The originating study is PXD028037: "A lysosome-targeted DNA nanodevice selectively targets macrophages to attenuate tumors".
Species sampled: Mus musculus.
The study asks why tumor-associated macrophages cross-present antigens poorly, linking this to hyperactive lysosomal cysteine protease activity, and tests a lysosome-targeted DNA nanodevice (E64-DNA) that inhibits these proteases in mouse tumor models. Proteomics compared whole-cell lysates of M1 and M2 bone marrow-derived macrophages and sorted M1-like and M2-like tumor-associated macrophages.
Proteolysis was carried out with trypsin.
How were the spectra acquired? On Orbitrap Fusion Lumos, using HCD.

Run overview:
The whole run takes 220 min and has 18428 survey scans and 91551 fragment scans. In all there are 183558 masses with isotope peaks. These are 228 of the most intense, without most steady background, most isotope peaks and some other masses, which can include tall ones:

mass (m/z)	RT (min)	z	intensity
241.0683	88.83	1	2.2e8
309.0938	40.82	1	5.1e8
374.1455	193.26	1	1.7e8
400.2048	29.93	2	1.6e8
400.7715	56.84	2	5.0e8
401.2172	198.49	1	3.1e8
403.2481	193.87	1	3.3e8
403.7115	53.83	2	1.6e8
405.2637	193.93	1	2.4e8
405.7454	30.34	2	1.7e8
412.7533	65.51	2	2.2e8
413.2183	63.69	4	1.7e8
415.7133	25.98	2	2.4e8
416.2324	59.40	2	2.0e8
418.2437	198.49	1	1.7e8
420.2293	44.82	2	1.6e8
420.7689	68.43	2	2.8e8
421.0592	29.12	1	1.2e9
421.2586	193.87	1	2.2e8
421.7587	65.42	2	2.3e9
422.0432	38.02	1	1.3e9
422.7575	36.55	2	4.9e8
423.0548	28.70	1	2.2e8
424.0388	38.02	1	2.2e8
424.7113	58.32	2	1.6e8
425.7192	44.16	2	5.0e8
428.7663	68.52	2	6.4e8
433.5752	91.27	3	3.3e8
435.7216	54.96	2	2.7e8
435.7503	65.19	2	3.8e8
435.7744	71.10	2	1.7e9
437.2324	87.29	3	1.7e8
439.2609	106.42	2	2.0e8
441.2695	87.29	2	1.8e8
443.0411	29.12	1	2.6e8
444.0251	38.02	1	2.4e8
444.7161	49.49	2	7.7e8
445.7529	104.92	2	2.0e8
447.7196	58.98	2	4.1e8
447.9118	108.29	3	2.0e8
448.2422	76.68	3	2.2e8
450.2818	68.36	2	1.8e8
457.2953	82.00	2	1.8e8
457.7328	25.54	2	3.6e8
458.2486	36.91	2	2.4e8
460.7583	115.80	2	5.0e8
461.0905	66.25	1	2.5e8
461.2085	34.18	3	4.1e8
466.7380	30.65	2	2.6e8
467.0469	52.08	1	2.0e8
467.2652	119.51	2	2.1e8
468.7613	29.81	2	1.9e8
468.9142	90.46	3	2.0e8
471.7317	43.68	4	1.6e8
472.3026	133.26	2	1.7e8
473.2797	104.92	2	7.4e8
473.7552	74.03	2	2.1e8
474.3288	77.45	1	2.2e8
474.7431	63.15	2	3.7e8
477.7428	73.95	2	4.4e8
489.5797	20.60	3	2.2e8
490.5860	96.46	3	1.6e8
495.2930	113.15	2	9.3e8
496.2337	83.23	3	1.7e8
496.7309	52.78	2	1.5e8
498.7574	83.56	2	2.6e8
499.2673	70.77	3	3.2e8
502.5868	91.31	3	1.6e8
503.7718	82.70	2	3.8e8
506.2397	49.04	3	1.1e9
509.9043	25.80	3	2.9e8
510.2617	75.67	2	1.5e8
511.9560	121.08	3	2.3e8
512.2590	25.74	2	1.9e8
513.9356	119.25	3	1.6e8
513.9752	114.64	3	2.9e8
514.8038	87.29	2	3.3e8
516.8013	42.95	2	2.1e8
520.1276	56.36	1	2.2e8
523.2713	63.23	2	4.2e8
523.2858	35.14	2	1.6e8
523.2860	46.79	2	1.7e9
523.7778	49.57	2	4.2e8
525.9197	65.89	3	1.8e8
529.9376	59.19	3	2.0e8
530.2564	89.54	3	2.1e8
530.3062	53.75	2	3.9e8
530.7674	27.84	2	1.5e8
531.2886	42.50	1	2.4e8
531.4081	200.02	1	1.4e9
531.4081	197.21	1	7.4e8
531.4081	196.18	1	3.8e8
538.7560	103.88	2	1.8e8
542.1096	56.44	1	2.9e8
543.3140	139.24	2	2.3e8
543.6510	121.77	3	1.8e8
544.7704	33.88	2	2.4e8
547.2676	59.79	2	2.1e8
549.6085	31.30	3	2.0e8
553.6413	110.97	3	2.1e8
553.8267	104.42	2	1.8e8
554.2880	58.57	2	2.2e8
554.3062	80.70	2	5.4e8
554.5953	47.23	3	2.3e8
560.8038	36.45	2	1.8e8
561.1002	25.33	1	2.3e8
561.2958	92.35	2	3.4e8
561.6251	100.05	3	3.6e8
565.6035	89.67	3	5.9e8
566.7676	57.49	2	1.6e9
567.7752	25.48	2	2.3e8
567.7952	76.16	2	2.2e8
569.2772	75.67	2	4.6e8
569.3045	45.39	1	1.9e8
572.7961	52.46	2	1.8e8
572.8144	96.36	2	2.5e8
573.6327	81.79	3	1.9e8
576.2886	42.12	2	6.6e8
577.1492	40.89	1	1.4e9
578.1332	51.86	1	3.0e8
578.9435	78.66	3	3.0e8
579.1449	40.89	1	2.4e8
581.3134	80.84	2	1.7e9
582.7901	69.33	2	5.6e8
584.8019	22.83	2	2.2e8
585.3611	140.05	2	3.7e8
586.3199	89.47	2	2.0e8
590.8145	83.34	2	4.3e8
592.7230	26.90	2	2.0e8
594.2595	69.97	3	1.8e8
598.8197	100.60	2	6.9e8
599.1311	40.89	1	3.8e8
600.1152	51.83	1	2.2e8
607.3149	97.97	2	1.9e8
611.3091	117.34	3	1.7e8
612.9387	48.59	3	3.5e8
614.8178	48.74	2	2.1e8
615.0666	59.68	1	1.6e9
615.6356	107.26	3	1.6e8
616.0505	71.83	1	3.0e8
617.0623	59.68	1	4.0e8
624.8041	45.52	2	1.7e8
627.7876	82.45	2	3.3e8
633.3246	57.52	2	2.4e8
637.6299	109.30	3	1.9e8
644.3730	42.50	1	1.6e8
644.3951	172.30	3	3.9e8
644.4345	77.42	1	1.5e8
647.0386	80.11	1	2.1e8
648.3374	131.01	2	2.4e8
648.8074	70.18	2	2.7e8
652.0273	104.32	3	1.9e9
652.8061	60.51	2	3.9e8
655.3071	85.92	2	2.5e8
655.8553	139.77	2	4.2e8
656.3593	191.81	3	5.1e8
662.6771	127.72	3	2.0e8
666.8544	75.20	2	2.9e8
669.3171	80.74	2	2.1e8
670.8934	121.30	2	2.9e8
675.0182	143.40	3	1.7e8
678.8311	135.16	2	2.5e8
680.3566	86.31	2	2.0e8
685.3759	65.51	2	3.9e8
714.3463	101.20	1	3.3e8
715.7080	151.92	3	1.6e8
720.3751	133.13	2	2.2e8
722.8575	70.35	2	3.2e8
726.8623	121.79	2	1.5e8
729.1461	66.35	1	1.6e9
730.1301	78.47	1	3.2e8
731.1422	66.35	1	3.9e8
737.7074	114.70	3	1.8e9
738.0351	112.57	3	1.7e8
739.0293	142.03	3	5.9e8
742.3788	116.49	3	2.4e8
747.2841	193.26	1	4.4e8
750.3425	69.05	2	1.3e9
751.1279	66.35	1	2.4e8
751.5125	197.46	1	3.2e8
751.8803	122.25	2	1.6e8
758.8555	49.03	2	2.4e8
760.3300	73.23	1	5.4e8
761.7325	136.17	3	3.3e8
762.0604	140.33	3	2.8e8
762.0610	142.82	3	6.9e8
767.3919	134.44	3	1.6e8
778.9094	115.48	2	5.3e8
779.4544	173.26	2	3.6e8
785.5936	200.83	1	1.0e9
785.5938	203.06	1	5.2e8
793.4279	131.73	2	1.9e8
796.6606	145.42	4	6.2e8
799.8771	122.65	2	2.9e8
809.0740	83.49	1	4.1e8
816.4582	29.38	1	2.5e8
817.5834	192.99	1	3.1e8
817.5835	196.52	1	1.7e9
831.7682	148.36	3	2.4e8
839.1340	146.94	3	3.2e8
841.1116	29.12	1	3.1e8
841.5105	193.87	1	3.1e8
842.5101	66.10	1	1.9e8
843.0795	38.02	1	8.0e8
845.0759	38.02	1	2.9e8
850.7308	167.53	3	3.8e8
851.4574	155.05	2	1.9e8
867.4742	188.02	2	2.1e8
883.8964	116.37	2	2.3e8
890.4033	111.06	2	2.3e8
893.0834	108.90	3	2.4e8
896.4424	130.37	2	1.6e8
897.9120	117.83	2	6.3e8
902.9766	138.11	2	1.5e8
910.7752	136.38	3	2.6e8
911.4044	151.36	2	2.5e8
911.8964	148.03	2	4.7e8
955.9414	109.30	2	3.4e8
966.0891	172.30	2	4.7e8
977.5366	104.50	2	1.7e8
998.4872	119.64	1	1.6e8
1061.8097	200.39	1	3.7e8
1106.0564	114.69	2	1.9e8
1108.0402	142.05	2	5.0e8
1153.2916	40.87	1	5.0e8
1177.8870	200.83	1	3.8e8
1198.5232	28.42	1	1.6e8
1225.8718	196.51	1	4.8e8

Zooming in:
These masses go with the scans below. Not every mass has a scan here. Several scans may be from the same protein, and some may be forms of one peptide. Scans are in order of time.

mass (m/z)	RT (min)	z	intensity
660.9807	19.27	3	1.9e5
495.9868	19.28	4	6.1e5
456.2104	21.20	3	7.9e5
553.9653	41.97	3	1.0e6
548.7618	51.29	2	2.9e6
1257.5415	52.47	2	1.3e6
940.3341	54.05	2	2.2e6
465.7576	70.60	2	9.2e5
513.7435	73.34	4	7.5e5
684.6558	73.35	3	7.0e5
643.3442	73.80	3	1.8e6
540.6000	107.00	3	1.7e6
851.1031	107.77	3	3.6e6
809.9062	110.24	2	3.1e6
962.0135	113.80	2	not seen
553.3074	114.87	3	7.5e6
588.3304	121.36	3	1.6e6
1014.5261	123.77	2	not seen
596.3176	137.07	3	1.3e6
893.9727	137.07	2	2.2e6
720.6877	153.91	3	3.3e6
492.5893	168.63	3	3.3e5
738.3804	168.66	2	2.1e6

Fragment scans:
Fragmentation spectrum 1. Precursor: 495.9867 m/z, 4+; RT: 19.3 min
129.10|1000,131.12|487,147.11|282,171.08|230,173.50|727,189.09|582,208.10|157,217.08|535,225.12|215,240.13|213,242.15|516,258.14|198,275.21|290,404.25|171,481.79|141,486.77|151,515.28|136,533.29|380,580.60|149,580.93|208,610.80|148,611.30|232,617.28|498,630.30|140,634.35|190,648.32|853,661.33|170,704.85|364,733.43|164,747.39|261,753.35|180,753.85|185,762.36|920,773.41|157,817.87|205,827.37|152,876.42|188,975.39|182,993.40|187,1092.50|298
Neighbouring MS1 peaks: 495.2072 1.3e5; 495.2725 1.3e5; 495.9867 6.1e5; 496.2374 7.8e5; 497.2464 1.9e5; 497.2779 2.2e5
Assignment: LQSEDSTKSEEVDEEKK, near certain, 99%
From: Tyrosine-protein kinase BAZ1B (Baz1b, Q9Z277)
Assignments: y1-H2O = 129.10 | y1 = 147.11 | ST-H2O internal = 171.08 | ST internal = 189.09 | SE internal = 217.08 | b2-NH3 = 225.12 | b2 = 242.15 | y4-H2O++ = 258.14 | y2 = 275.21 | y3 = 404.25 | y4-H2O = 515.28 | y4 = 533.29 | y15+++ = 580.60 | y15+++ iso1 = 580.93 | y10++ = 610.80 | y5-H2O = 630.30 | y5 = 648.32 | y11++ = 661.33 | y12++ = 704.85 | y6 = 747.39 | y13-H2O++ = 753.35 | y13-NH3++ = 753.85 | y13++ = 762.36 | y14-H2O++ = 817.87 | y7 = 876.42 | y9 = 1092.50

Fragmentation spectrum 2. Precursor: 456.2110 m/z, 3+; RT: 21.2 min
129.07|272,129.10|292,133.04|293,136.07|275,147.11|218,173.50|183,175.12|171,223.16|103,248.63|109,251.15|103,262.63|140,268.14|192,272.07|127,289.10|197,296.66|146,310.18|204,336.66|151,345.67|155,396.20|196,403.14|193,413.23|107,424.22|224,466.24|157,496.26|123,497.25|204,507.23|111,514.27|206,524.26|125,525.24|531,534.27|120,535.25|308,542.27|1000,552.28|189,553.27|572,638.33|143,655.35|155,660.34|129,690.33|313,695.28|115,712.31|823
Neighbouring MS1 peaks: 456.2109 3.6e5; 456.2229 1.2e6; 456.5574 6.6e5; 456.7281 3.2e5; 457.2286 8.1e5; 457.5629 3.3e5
Assignment: QC[+57.0215]SSTLHSGAYR, near certain, 99%
From: MICAL-like protein 2 (Micall2, Q3TN34)
Assignments: Imm-C(cam) = 133.04 | Imm-Y = 136.07 | y1 = 175.12 | b2-NH3 = 272.07 | b2 = 289.10 | y6-H2O++ = 336.66 | y6++ = 345.67 | y4 = 466.24 | y9++ = 496.26 | y5 = 553.27 | y6 = 690.33
Likely also present: QRQEIC[+57.0215]QNYK/3 at m/z 456.22, with y1 = 147.11 | y2 = 310.18 | b3 = 413.23 | y3 = 424.22 | b4 = 542.27 | y4 = 552.28 | b5 = 655.35 | y5 = 712.31

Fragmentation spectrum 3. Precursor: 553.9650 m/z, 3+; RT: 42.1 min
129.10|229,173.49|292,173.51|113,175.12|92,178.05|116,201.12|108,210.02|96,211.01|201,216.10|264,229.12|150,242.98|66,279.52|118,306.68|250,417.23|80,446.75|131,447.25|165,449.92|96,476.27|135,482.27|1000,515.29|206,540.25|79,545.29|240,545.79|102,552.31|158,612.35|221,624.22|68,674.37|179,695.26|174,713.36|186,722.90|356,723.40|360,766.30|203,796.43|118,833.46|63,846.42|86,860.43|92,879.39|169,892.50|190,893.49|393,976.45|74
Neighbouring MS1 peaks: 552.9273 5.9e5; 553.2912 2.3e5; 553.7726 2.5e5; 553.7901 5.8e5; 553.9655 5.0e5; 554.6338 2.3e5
Assignment: TNPPTQKPPSPPVSGR, very likely, 90%
From: Abl interactor 1 (Abi1, Q8CBW3)
Assignments: y1 = 175.12 | b2 = 216.10 | y6++ = 306.68 | y9++ = 447.25 | y13+++ = 449.92 | y14+++ = 482.27 | y5 = 515.29 | PPTQK internal = 552.31 | y6 = 612.35 | y13++ = 674.37 | y14++ = 722.90 | y14++ iso1 = 723.40 | y8 = 796.43 | y9 = 893.49

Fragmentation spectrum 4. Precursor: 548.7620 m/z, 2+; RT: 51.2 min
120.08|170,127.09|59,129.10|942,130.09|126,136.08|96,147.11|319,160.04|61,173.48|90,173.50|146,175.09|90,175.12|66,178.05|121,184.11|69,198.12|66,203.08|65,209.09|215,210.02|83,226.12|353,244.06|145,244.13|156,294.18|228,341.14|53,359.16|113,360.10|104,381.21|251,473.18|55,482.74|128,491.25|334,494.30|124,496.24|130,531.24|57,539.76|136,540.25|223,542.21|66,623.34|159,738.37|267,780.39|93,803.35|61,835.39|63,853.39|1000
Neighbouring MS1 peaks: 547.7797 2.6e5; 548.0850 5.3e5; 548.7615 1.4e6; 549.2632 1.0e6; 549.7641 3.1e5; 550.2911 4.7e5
Assignment: DKDDELSFK, near certain, 99%
From: Abl interactor 1 (Abi1, Q8CBW3)
Assignments: Imm-F = 120.08 | y1-H2O = 129.10 | y1-NH3 = 130.09 | y1 = 147.11 | b2-H2O = 226.12 | b2 = 244.13 | y2 = 294.18 | b3-H2O = 341.14 | b3 = 359.16 | DDE internal = 360.10 | y3 = 381.21 | DDEL internal = 473.18 | y8-NH3++ = 482.74 | y8++ = 491.25 | y4 = 494.30 | precursor-H2O++ = 539.76 | precursor-NH3++ = 540.25 | y5 = 623.34 | y6 = 738.37 | b7 = 803.35 | y7-H2O = 835.39 | y7 = 853.39

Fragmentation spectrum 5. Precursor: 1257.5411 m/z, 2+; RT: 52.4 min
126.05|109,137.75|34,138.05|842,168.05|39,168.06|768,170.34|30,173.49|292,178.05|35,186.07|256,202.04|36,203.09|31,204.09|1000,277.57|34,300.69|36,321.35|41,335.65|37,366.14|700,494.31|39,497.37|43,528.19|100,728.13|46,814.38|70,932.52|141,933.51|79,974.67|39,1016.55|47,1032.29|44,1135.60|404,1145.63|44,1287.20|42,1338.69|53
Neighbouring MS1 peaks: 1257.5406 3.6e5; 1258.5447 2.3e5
Assignment: unidentified

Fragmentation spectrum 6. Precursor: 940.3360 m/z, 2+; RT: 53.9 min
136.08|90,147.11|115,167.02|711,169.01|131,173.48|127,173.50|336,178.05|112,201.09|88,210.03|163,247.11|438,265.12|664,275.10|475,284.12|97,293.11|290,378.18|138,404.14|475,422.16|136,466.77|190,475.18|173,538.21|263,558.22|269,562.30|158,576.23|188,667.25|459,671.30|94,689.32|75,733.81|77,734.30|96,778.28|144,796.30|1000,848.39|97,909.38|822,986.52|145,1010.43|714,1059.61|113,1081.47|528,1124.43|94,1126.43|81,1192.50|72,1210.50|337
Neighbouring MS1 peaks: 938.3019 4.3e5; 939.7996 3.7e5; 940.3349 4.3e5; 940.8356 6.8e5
Assignment: unknown

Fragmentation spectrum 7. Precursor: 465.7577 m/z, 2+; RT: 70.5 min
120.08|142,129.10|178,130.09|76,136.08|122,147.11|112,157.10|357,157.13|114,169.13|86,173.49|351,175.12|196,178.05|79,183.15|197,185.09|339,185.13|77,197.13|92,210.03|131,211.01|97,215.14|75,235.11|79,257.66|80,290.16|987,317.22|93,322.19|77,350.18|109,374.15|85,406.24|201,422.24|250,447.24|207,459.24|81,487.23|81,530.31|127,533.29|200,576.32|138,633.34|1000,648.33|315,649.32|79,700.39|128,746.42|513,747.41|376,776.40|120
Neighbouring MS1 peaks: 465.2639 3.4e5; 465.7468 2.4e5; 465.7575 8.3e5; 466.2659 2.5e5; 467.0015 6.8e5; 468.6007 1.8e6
Assignment: SPIGGMAGIK, near certain, 99%
From: MICAL-like protein 2 (Micall2, Q3TN34)
Assignments: y1-H2O = 129.10 | y1-NH3 = 130.09 | y1 = 147.11 | a2 = 157.10 | b2 = 185.09 | y3 = 317.22 | y9++ = 422.24 | y6 = 576.32 | y7 = 633.34 | y8 = 746.42

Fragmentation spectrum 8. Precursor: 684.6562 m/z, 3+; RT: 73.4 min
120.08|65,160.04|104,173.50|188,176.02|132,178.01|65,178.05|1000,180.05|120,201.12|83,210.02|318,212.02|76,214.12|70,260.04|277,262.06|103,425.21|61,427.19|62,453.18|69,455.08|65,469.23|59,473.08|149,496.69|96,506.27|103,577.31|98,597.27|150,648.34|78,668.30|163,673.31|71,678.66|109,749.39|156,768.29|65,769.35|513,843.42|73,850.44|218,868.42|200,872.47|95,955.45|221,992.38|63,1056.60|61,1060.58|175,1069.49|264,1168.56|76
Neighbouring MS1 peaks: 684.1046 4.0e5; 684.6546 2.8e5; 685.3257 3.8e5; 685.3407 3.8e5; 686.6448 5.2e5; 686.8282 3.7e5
Assignment: DNHSQADHSPLTTAAPFSR, near certain, 99%
From: SH3 domain-binding protein 1 (Sh3bp1, P55194)
Assignments: Imm-F = 120.08 | b8++ = 453.18 | b9++ = 496.69 | y4 = 506.27 | y5 = 577.31 | y6 = 648.34 | precursor-H2O+++ = 678.66 | y7 = 749.39 | b7 = 768.29 | y16++ = 843.42 | y8 = 850.44 | b9 = 992.38 | y10 = 1060.58

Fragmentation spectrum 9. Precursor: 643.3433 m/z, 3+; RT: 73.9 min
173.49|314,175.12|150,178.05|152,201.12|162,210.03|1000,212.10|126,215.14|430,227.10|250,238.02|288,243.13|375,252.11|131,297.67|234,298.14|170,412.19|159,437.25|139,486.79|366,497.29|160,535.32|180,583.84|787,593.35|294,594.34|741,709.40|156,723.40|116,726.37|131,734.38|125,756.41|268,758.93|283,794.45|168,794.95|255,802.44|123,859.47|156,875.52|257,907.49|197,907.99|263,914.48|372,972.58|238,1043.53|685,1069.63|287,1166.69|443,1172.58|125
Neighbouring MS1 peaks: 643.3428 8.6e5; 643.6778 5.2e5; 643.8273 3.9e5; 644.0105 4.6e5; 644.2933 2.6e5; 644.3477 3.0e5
Assignment: GGPEAVGGHPPPPALPPQPR, near certain, 99%
From: SH3 domain-binding protein 1 (Sh3bp1, P55194)
Assignments: y1 = 175.12 | b3 = 212.10 | PE internal = 227.10 | GGH internal = 252.11 | y5++ = 297.67 | PEA internal = 298.14 | b5 = 412.19 | y9++ = 486.79 | y4 = 497.29 | y10++ = 535.32 | y11++ = 583.84 | y5 = 594.34 | y14++ = 709.40 | y15++ = 758.93 | y16++ = 794.45 | y16++ iso1 = 794.95 | y8 = 875.52 | y18++ = 907.49 | y18++ iso1 = 907.99 | y9 = 972.58 | y10 = 1069.63 | y11 = 1166.69

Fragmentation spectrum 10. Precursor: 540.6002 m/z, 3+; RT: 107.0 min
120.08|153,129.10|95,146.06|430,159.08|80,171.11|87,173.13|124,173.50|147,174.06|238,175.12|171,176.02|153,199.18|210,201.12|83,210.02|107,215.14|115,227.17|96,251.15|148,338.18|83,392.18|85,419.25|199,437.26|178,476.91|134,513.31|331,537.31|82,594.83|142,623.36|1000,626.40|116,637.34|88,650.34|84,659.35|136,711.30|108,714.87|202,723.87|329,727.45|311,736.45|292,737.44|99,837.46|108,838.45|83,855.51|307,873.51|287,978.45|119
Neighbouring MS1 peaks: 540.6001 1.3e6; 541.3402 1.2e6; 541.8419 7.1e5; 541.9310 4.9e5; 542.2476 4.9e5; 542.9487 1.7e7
Assignment: [+42.0106]-MEEDSIHLPTHLR, near certain, 99%
From: Transcription factor ETV6 (Etv6, P97360)
Assignments: a1 = 146.06 | SI-CO internal = 173.13 | b1 = 174.06 | y1 = 175.12 | SI internal = 201.12 | IH internal = 251.15 | SIH internal = 338.18 | y7++ = 437.26 | y9++ = 537.31 | y10++ = 594.83 | y5 = 623.36 | y11-H2O++ = 650.34 | y11++ = 659.35 | y12-H2O++ = 714.87 | y12++ = 723.87 | y6 = 736.45 | y7 = 873.51

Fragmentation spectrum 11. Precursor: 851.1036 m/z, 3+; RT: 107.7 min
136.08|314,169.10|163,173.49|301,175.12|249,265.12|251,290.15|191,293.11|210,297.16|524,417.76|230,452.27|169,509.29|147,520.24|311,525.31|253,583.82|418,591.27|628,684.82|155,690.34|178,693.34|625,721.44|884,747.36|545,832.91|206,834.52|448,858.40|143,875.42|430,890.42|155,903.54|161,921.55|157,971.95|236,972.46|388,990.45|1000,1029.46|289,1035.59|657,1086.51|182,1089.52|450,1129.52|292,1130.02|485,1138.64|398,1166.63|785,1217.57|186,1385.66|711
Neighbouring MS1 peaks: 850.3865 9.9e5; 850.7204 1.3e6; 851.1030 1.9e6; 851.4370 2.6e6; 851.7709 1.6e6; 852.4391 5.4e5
Assignment: RLPASPVISNMPAQVDQGVATEDR, near certain, 99%
From: SH3 domain-binding protein 1 (Sh3bp1, P55194)
Assignments: PA internal = 169.10 | y1 = 175.12 | y2 = 290.15 | PAQ internal = 297.16 | b8++ = 417.76 | b9-H2O++ = 452.27 | b10-H2O++ = 509.29 | y4 = 520.24 | b5 = 525.31 | b11++ = 583.82 | y5 = 591.27 | y13-NH3++ = 684.82 | y6 = 690.34 | y13++ = 693.34 | b7 = 721.44 | y7 = 747.36 | b8 = 834.52 | y8-NH3 = 858.40 | y8 = 875.42 | b9-H2O = 903.54 | b9 = 921.55 | y9 = 990.45 | b10 = 1035.59 | y10 = 1089.52 | a11 = 1138.64 | b11 = 1166.63 | y11 = 1217.57 | y13 = 1385.66

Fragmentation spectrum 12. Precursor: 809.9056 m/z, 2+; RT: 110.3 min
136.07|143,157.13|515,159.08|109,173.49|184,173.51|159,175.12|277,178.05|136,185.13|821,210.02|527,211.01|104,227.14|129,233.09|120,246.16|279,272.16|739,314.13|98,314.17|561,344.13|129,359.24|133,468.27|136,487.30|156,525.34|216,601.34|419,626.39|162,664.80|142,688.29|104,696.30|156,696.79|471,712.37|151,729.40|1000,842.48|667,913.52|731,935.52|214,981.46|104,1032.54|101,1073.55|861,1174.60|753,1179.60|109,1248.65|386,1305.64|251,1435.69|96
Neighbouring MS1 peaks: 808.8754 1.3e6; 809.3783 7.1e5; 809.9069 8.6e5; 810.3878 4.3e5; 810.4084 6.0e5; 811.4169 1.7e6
Assignment: ALEMTC[+57.0215]AIQNQLAR, near certain, 99%
From: SH3 domain-binding protein 1 (Sh3bp1, P55194)
Assignments: a2 = 157.13 | y1 = 175.12 | b2 = 185.13 | MT internal = 233.09 | y2 = 246.16 | b3 = 314.17 | y3 = 359.24 | y4 = 487.30 | y5 = 601.34 | b6-H2O = 688.29 | y6-NH3 = 712.37 | y6 = 729.40 | y7 = 842.48 | y8 = 913.52 | y9 = 1073.55 | y10 = 1174.60 | y11 = 1305.64

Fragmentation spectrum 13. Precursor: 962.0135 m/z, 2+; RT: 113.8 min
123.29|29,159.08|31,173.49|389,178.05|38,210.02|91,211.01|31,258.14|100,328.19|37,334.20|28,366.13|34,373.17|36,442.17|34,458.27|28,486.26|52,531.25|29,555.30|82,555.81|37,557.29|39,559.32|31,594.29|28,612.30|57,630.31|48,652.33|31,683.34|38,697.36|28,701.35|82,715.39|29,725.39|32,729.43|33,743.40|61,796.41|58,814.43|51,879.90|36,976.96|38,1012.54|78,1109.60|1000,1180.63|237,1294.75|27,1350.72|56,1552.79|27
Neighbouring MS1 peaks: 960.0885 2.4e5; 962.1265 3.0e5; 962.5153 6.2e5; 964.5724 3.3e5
Assignment: SAVLDSGLAPPGEAVTSPVR, near certain, 99%
From: MICAL-like protein 2 (Micall2, Q3TN34)
Assignments: b2 = 159.08 | b3 = 258.14 | VLD internal = 328.19 | y4 = 458.27 | b5 = 486.26 | y11++ = 555.30 | y5 = 559.32 | b7-H2O = 612.30 | b7 = 630.31 | b8-H2O = 725.39 | y7 = 729.43 | b8 = 743.40 | b9-H2O = 796.41 | b9 = 814.43 | y10 = 1012.54 | y11 = 1109.60 | y12 = 1180.63 | y14 = 1350.72 | b17 = 1552.79

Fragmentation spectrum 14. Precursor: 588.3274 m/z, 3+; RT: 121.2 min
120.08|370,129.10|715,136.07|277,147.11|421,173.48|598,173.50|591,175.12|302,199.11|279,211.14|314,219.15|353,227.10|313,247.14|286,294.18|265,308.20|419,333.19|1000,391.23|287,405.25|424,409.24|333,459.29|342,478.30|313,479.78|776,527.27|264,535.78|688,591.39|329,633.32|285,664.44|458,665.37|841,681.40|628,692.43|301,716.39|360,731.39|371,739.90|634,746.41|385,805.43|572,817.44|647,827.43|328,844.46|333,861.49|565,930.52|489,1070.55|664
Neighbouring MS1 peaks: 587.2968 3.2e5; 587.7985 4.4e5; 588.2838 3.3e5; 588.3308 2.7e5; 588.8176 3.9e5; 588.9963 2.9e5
Assignment: APTMPPPLPPVPPQPAR, very likely, 90%
From: SH3 domain-binding protein 1 (Sh3bp1, P55194)
Assignments: y1 = 175.12 | PPV internal = 294.18 | PPL internal = 308.20 | y6++ = 333.19 | PPVP internal = 391.23 | PPPL internal = 405.25 | y9++ = 479.78 | y6 = 665.37 | b8 = 805.43 | y8 = 861.49
Likely also present: LGLPPLTPEQQEALQK/3 at m/z 588.00, with y1 = 147.11 | y4 = 459.29 | b5 = 478.30 | b6 = 591.39 | b7 = 692.43 | y6 = 716.39 | y7 = 844.46 | y9 = 1070.55

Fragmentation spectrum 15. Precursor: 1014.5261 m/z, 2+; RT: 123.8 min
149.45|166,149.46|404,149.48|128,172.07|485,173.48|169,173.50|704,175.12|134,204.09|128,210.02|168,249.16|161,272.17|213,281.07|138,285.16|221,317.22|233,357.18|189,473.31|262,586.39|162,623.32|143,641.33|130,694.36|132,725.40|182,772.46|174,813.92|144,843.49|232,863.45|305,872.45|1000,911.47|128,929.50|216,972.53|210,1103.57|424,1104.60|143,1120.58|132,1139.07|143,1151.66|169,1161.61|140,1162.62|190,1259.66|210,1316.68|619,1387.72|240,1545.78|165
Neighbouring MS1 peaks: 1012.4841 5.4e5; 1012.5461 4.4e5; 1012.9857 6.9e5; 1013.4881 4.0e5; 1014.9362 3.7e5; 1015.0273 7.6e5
Assignment: GNLPTGTAGGVMEAGELGVAVK, near certain, 99%
From: Transcription factor ETV6 (Etv6, P97360)
Assignments: b2 = 172.07 | b3 = 285.16 | y3 = 317.22 | PTGT internal = 357.18 | y5 = 473.31 | y6 = 586.39 | b7-H2O = 623.32 | b7 = 641.33 | y15++ = 694.36 | y8 = 772.46 | y9 = 843.49 | y19-H2O++ = 863.45 | y19++ = 872.45 | y10 = 972.53 | y11 = 1103.57 | y13 = 1259.66 | y14 = 1316.68 | y15 = 1387.72 | y17 = 1545.78

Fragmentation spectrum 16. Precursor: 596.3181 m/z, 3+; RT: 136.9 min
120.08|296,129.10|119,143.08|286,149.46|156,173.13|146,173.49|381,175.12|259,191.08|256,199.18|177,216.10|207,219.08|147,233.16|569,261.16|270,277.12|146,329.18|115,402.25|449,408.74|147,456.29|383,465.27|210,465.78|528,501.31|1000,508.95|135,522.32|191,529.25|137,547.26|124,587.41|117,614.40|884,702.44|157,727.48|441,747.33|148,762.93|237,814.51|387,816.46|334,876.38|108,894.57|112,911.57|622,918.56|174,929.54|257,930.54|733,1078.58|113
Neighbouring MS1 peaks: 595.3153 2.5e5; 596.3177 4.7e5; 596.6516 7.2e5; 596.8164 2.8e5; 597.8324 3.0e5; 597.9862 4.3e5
Assignment: SMSQLAEEPSLLVQVR, near certain, 99%
From: Schlafen family member 5 (Slfn5, Q8CBA2)
Assignments: y1 = 175.12 | a2 = 191.08 | SQ internal = 216.10 | b2 = 219.08 | SQL internal = 329.18 | y3 = 402.25 | y8++ = 456.29 | y4 = 501.31 | b5-H2O = 529.25 | b5 = 547.26 | y5 = 614.40 | y6 = 727.48 | b7 = 747.33 | y7 = 814.51 | b8 = 876.38 | y8 = 911.57

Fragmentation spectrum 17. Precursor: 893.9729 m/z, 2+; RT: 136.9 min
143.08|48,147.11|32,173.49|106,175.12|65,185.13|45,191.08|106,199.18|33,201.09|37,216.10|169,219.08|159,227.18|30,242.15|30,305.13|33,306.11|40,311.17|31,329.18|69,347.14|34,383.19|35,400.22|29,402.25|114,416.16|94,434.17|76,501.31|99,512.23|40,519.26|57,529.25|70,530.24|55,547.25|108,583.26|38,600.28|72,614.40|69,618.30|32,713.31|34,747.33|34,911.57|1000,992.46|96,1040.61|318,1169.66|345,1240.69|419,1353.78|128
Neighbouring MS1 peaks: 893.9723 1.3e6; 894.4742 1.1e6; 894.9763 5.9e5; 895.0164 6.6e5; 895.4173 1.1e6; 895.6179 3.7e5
The same neutral mass as scan 16, at another charge and at about the same time. Shared peaks include that scan's b2, b5, b7, y1, y3, y4, y5 and y8.
Assignment: SMSQLAEEPSLLVQVR, near certain, 99%
From: Schlafen family member 5 (Slfn5, Q8CBA2)
Assignments: y1 = 175.12 | LA internal = 185.13 | a2 = 191.08 | LL-CO internal = 199.18 | AE internal = 201.09 | SQ internal = 216.10 | b2 = 219.08 | LL internal = 227.18 | QL internal = 242.15 | b3 = 306.11 | SQL-H2O internal = 311.17 | SQL internal = 329.18 | MSQ internal = 347.14 | SQLA internal = 400.22 | y3 = 402.25 | b4-H2O = 416.16 | b4 = 434.17 | y4 = 501.31 | a5 = 519.26 | b5-H2O = 529.25 | b5 = 547.25 | b6-H2O = 600.28 | y5 = 614.40 | b6 = 618.30 | b7 = 747.33 | y8 = 911.57 | y9 = 1040.61 | y10 = 1169.66 | y11 = 1240.69 | y12 = 1353.78

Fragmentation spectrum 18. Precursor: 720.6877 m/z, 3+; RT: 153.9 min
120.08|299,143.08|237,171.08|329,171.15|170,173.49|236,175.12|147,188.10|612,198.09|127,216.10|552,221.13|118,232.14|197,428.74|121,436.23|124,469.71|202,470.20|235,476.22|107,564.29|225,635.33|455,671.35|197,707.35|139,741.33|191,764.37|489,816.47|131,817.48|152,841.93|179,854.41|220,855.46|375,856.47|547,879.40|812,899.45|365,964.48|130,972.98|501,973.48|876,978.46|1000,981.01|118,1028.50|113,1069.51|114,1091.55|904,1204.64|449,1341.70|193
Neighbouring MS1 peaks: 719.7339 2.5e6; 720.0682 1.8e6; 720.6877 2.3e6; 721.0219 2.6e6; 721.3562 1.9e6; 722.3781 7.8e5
Assignment: NTFDNVQHIIVDEAQNFR, near certain, 99%
From: Schlafen family member 5 (Slfn5, Q8CBA2)
Assignments: Imm-F = 120.08 | y1 = 175.12 | a2 = 188.10 | b2-H2O = 198.09 | b2 = 216.10 | y3 = 436.23 | b8-H2O++ = 469.71 | b8-NH3++ = 470.20 | FDNV internal = 476.22 | y4 = 564.29 | y5 = 635.33 | y11++ = 671.35 | y6 = 764.37 | y14++ = 841.93 | y7 = 879.40 | y15++ = 899.45 | y16-NH3++ = 964.48 | y16++ = 972.98 | y16++ iso1 = 973.48 | y8 = 978.46 | b9 = 1069.51 | y9 = 1091.55 | y10 = 1204.64 | y11 = 1341.70

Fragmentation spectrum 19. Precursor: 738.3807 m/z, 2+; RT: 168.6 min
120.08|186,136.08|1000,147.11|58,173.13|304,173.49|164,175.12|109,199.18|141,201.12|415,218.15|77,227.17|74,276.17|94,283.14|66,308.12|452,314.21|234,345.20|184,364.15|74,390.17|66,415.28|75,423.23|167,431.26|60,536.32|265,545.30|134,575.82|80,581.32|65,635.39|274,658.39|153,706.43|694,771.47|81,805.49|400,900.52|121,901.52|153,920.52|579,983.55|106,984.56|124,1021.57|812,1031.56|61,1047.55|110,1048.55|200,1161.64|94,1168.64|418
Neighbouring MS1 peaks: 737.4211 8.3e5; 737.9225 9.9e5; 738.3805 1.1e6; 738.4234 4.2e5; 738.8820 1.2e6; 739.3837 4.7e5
Assignment: SGYFTDVAVLFTR, near certain, 99%
From: Schlafen family member 5 (Slfn5, Q8CBA2)
Assignments: Imm-F = 120.08 | Imm-Y = 136.08 | y1 = 175.12 | y2 = 276.17 | b3 = 308.12 | y6-NH3++ = 345.20 | FTD internal = 364.15 | y3 = 423.23 | y4 = 536.32 | y10-H2O++ = 575.82 | y5 = 635.39 | y6 = 706.43 | y7 = 805.49 | y8 = 920.52 | y9 = 1021.57 | y10 = 1168.64
Likely also present: TVLIM[+15.9949]ELINNVAK/2 at m/z 737.42, with y1 = 147.11 | b2 = 201.12 | y2 = 218.15 | b3 = 314.21 | y4 = 431.26 | y5 = 545.30 | y6 = 658.39 | y7 = 771.47 | y8 = 900.52 | y9 = 1047.55

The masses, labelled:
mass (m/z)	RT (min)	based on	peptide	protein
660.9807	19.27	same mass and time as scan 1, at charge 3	LQSEDSTKSEEVDEEKK	Baz1b
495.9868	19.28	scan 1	LQSEDSTKSEEVDEEKK	Baz1b
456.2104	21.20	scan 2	QC[+57.0215]SSTLHSGAYR	Micall2
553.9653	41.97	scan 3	TNPPTQKPPSPPVSGR	Abi1
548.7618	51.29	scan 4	DKDDELSFK	Abi1
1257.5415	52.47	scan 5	unlabelled	-
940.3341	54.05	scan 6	unlabelled	-
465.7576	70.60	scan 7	SPIGGMAGIK	Micall2
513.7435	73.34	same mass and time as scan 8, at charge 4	DNHSQADHSPLTTAAPFSR	Sh3bp1
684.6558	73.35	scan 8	DNHSQADHSPLTTAAPFSR	Sh3bp1
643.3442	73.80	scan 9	GGPEAVGGHPPPPALPPQPR	Sh3bp1
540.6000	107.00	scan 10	[+42.0106]-MEEDSIHLPTHLR	Etv6
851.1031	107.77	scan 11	RLPASPVISNMPAQVDQGVATEDR	Sh3bp1
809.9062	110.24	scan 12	ALEMTC[+57.0215]AIQNQLAR	Sh3bp1
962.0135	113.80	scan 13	SAVLDSGLAPPGEAVTSPVR	Micall2
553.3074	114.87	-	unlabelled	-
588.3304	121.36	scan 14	APTMPPPLPPVPPQPAR	Sh3bp1
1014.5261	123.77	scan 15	GNLPTGTAGGVMEAGELGVAVK	Etv6
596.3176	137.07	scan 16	SMSQLAEEPSLLVQVR	Slfn5
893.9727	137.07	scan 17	SMSQLAEEPSLLVQVR	Slfn5
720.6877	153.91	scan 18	NTFDNVQHIIVDEAQNFR	Slfn5
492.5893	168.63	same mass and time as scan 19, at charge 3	SGYFTDVAVLFTR	Slfn5
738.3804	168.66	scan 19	SGYFTDVAVLFTR	Slfn5

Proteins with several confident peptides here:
- Scans 2, 7 and 13: 3 peptides of MICAL-like protein 2 (Micall2, Q3TN34). These scans cover residues 110-119, 217-228 and 816-835 of its 1009 residues.
- Scans 3 and 4: 2 peptides of Abl interactor 1 (Abi1, Q8CBW3). These scans cover residues 174-189 and 433-441 of its 481 residues.
- Scans 8, 9, 11, 12 and 14: 5 peptides of SH3 domain-binding protein 1 (Sh3bp1, P55194). These scans cover residues 97-110, 254-272, 607-623 and 628-671 of its 680 residues.
- Scans 10 and 15: 2 peptides of Transcription factor ETV6 (Etv6, P97360). These scans cover residues 44-56 and 459-480 of its 485 residues.
- Scans 16, 17, 18 and 19: 3 peptides of Schlafen family member 5 (Slfn5, Q8CBA2). These scans cover residues 632-649, 777-789 and 808-823 of its 884 residues.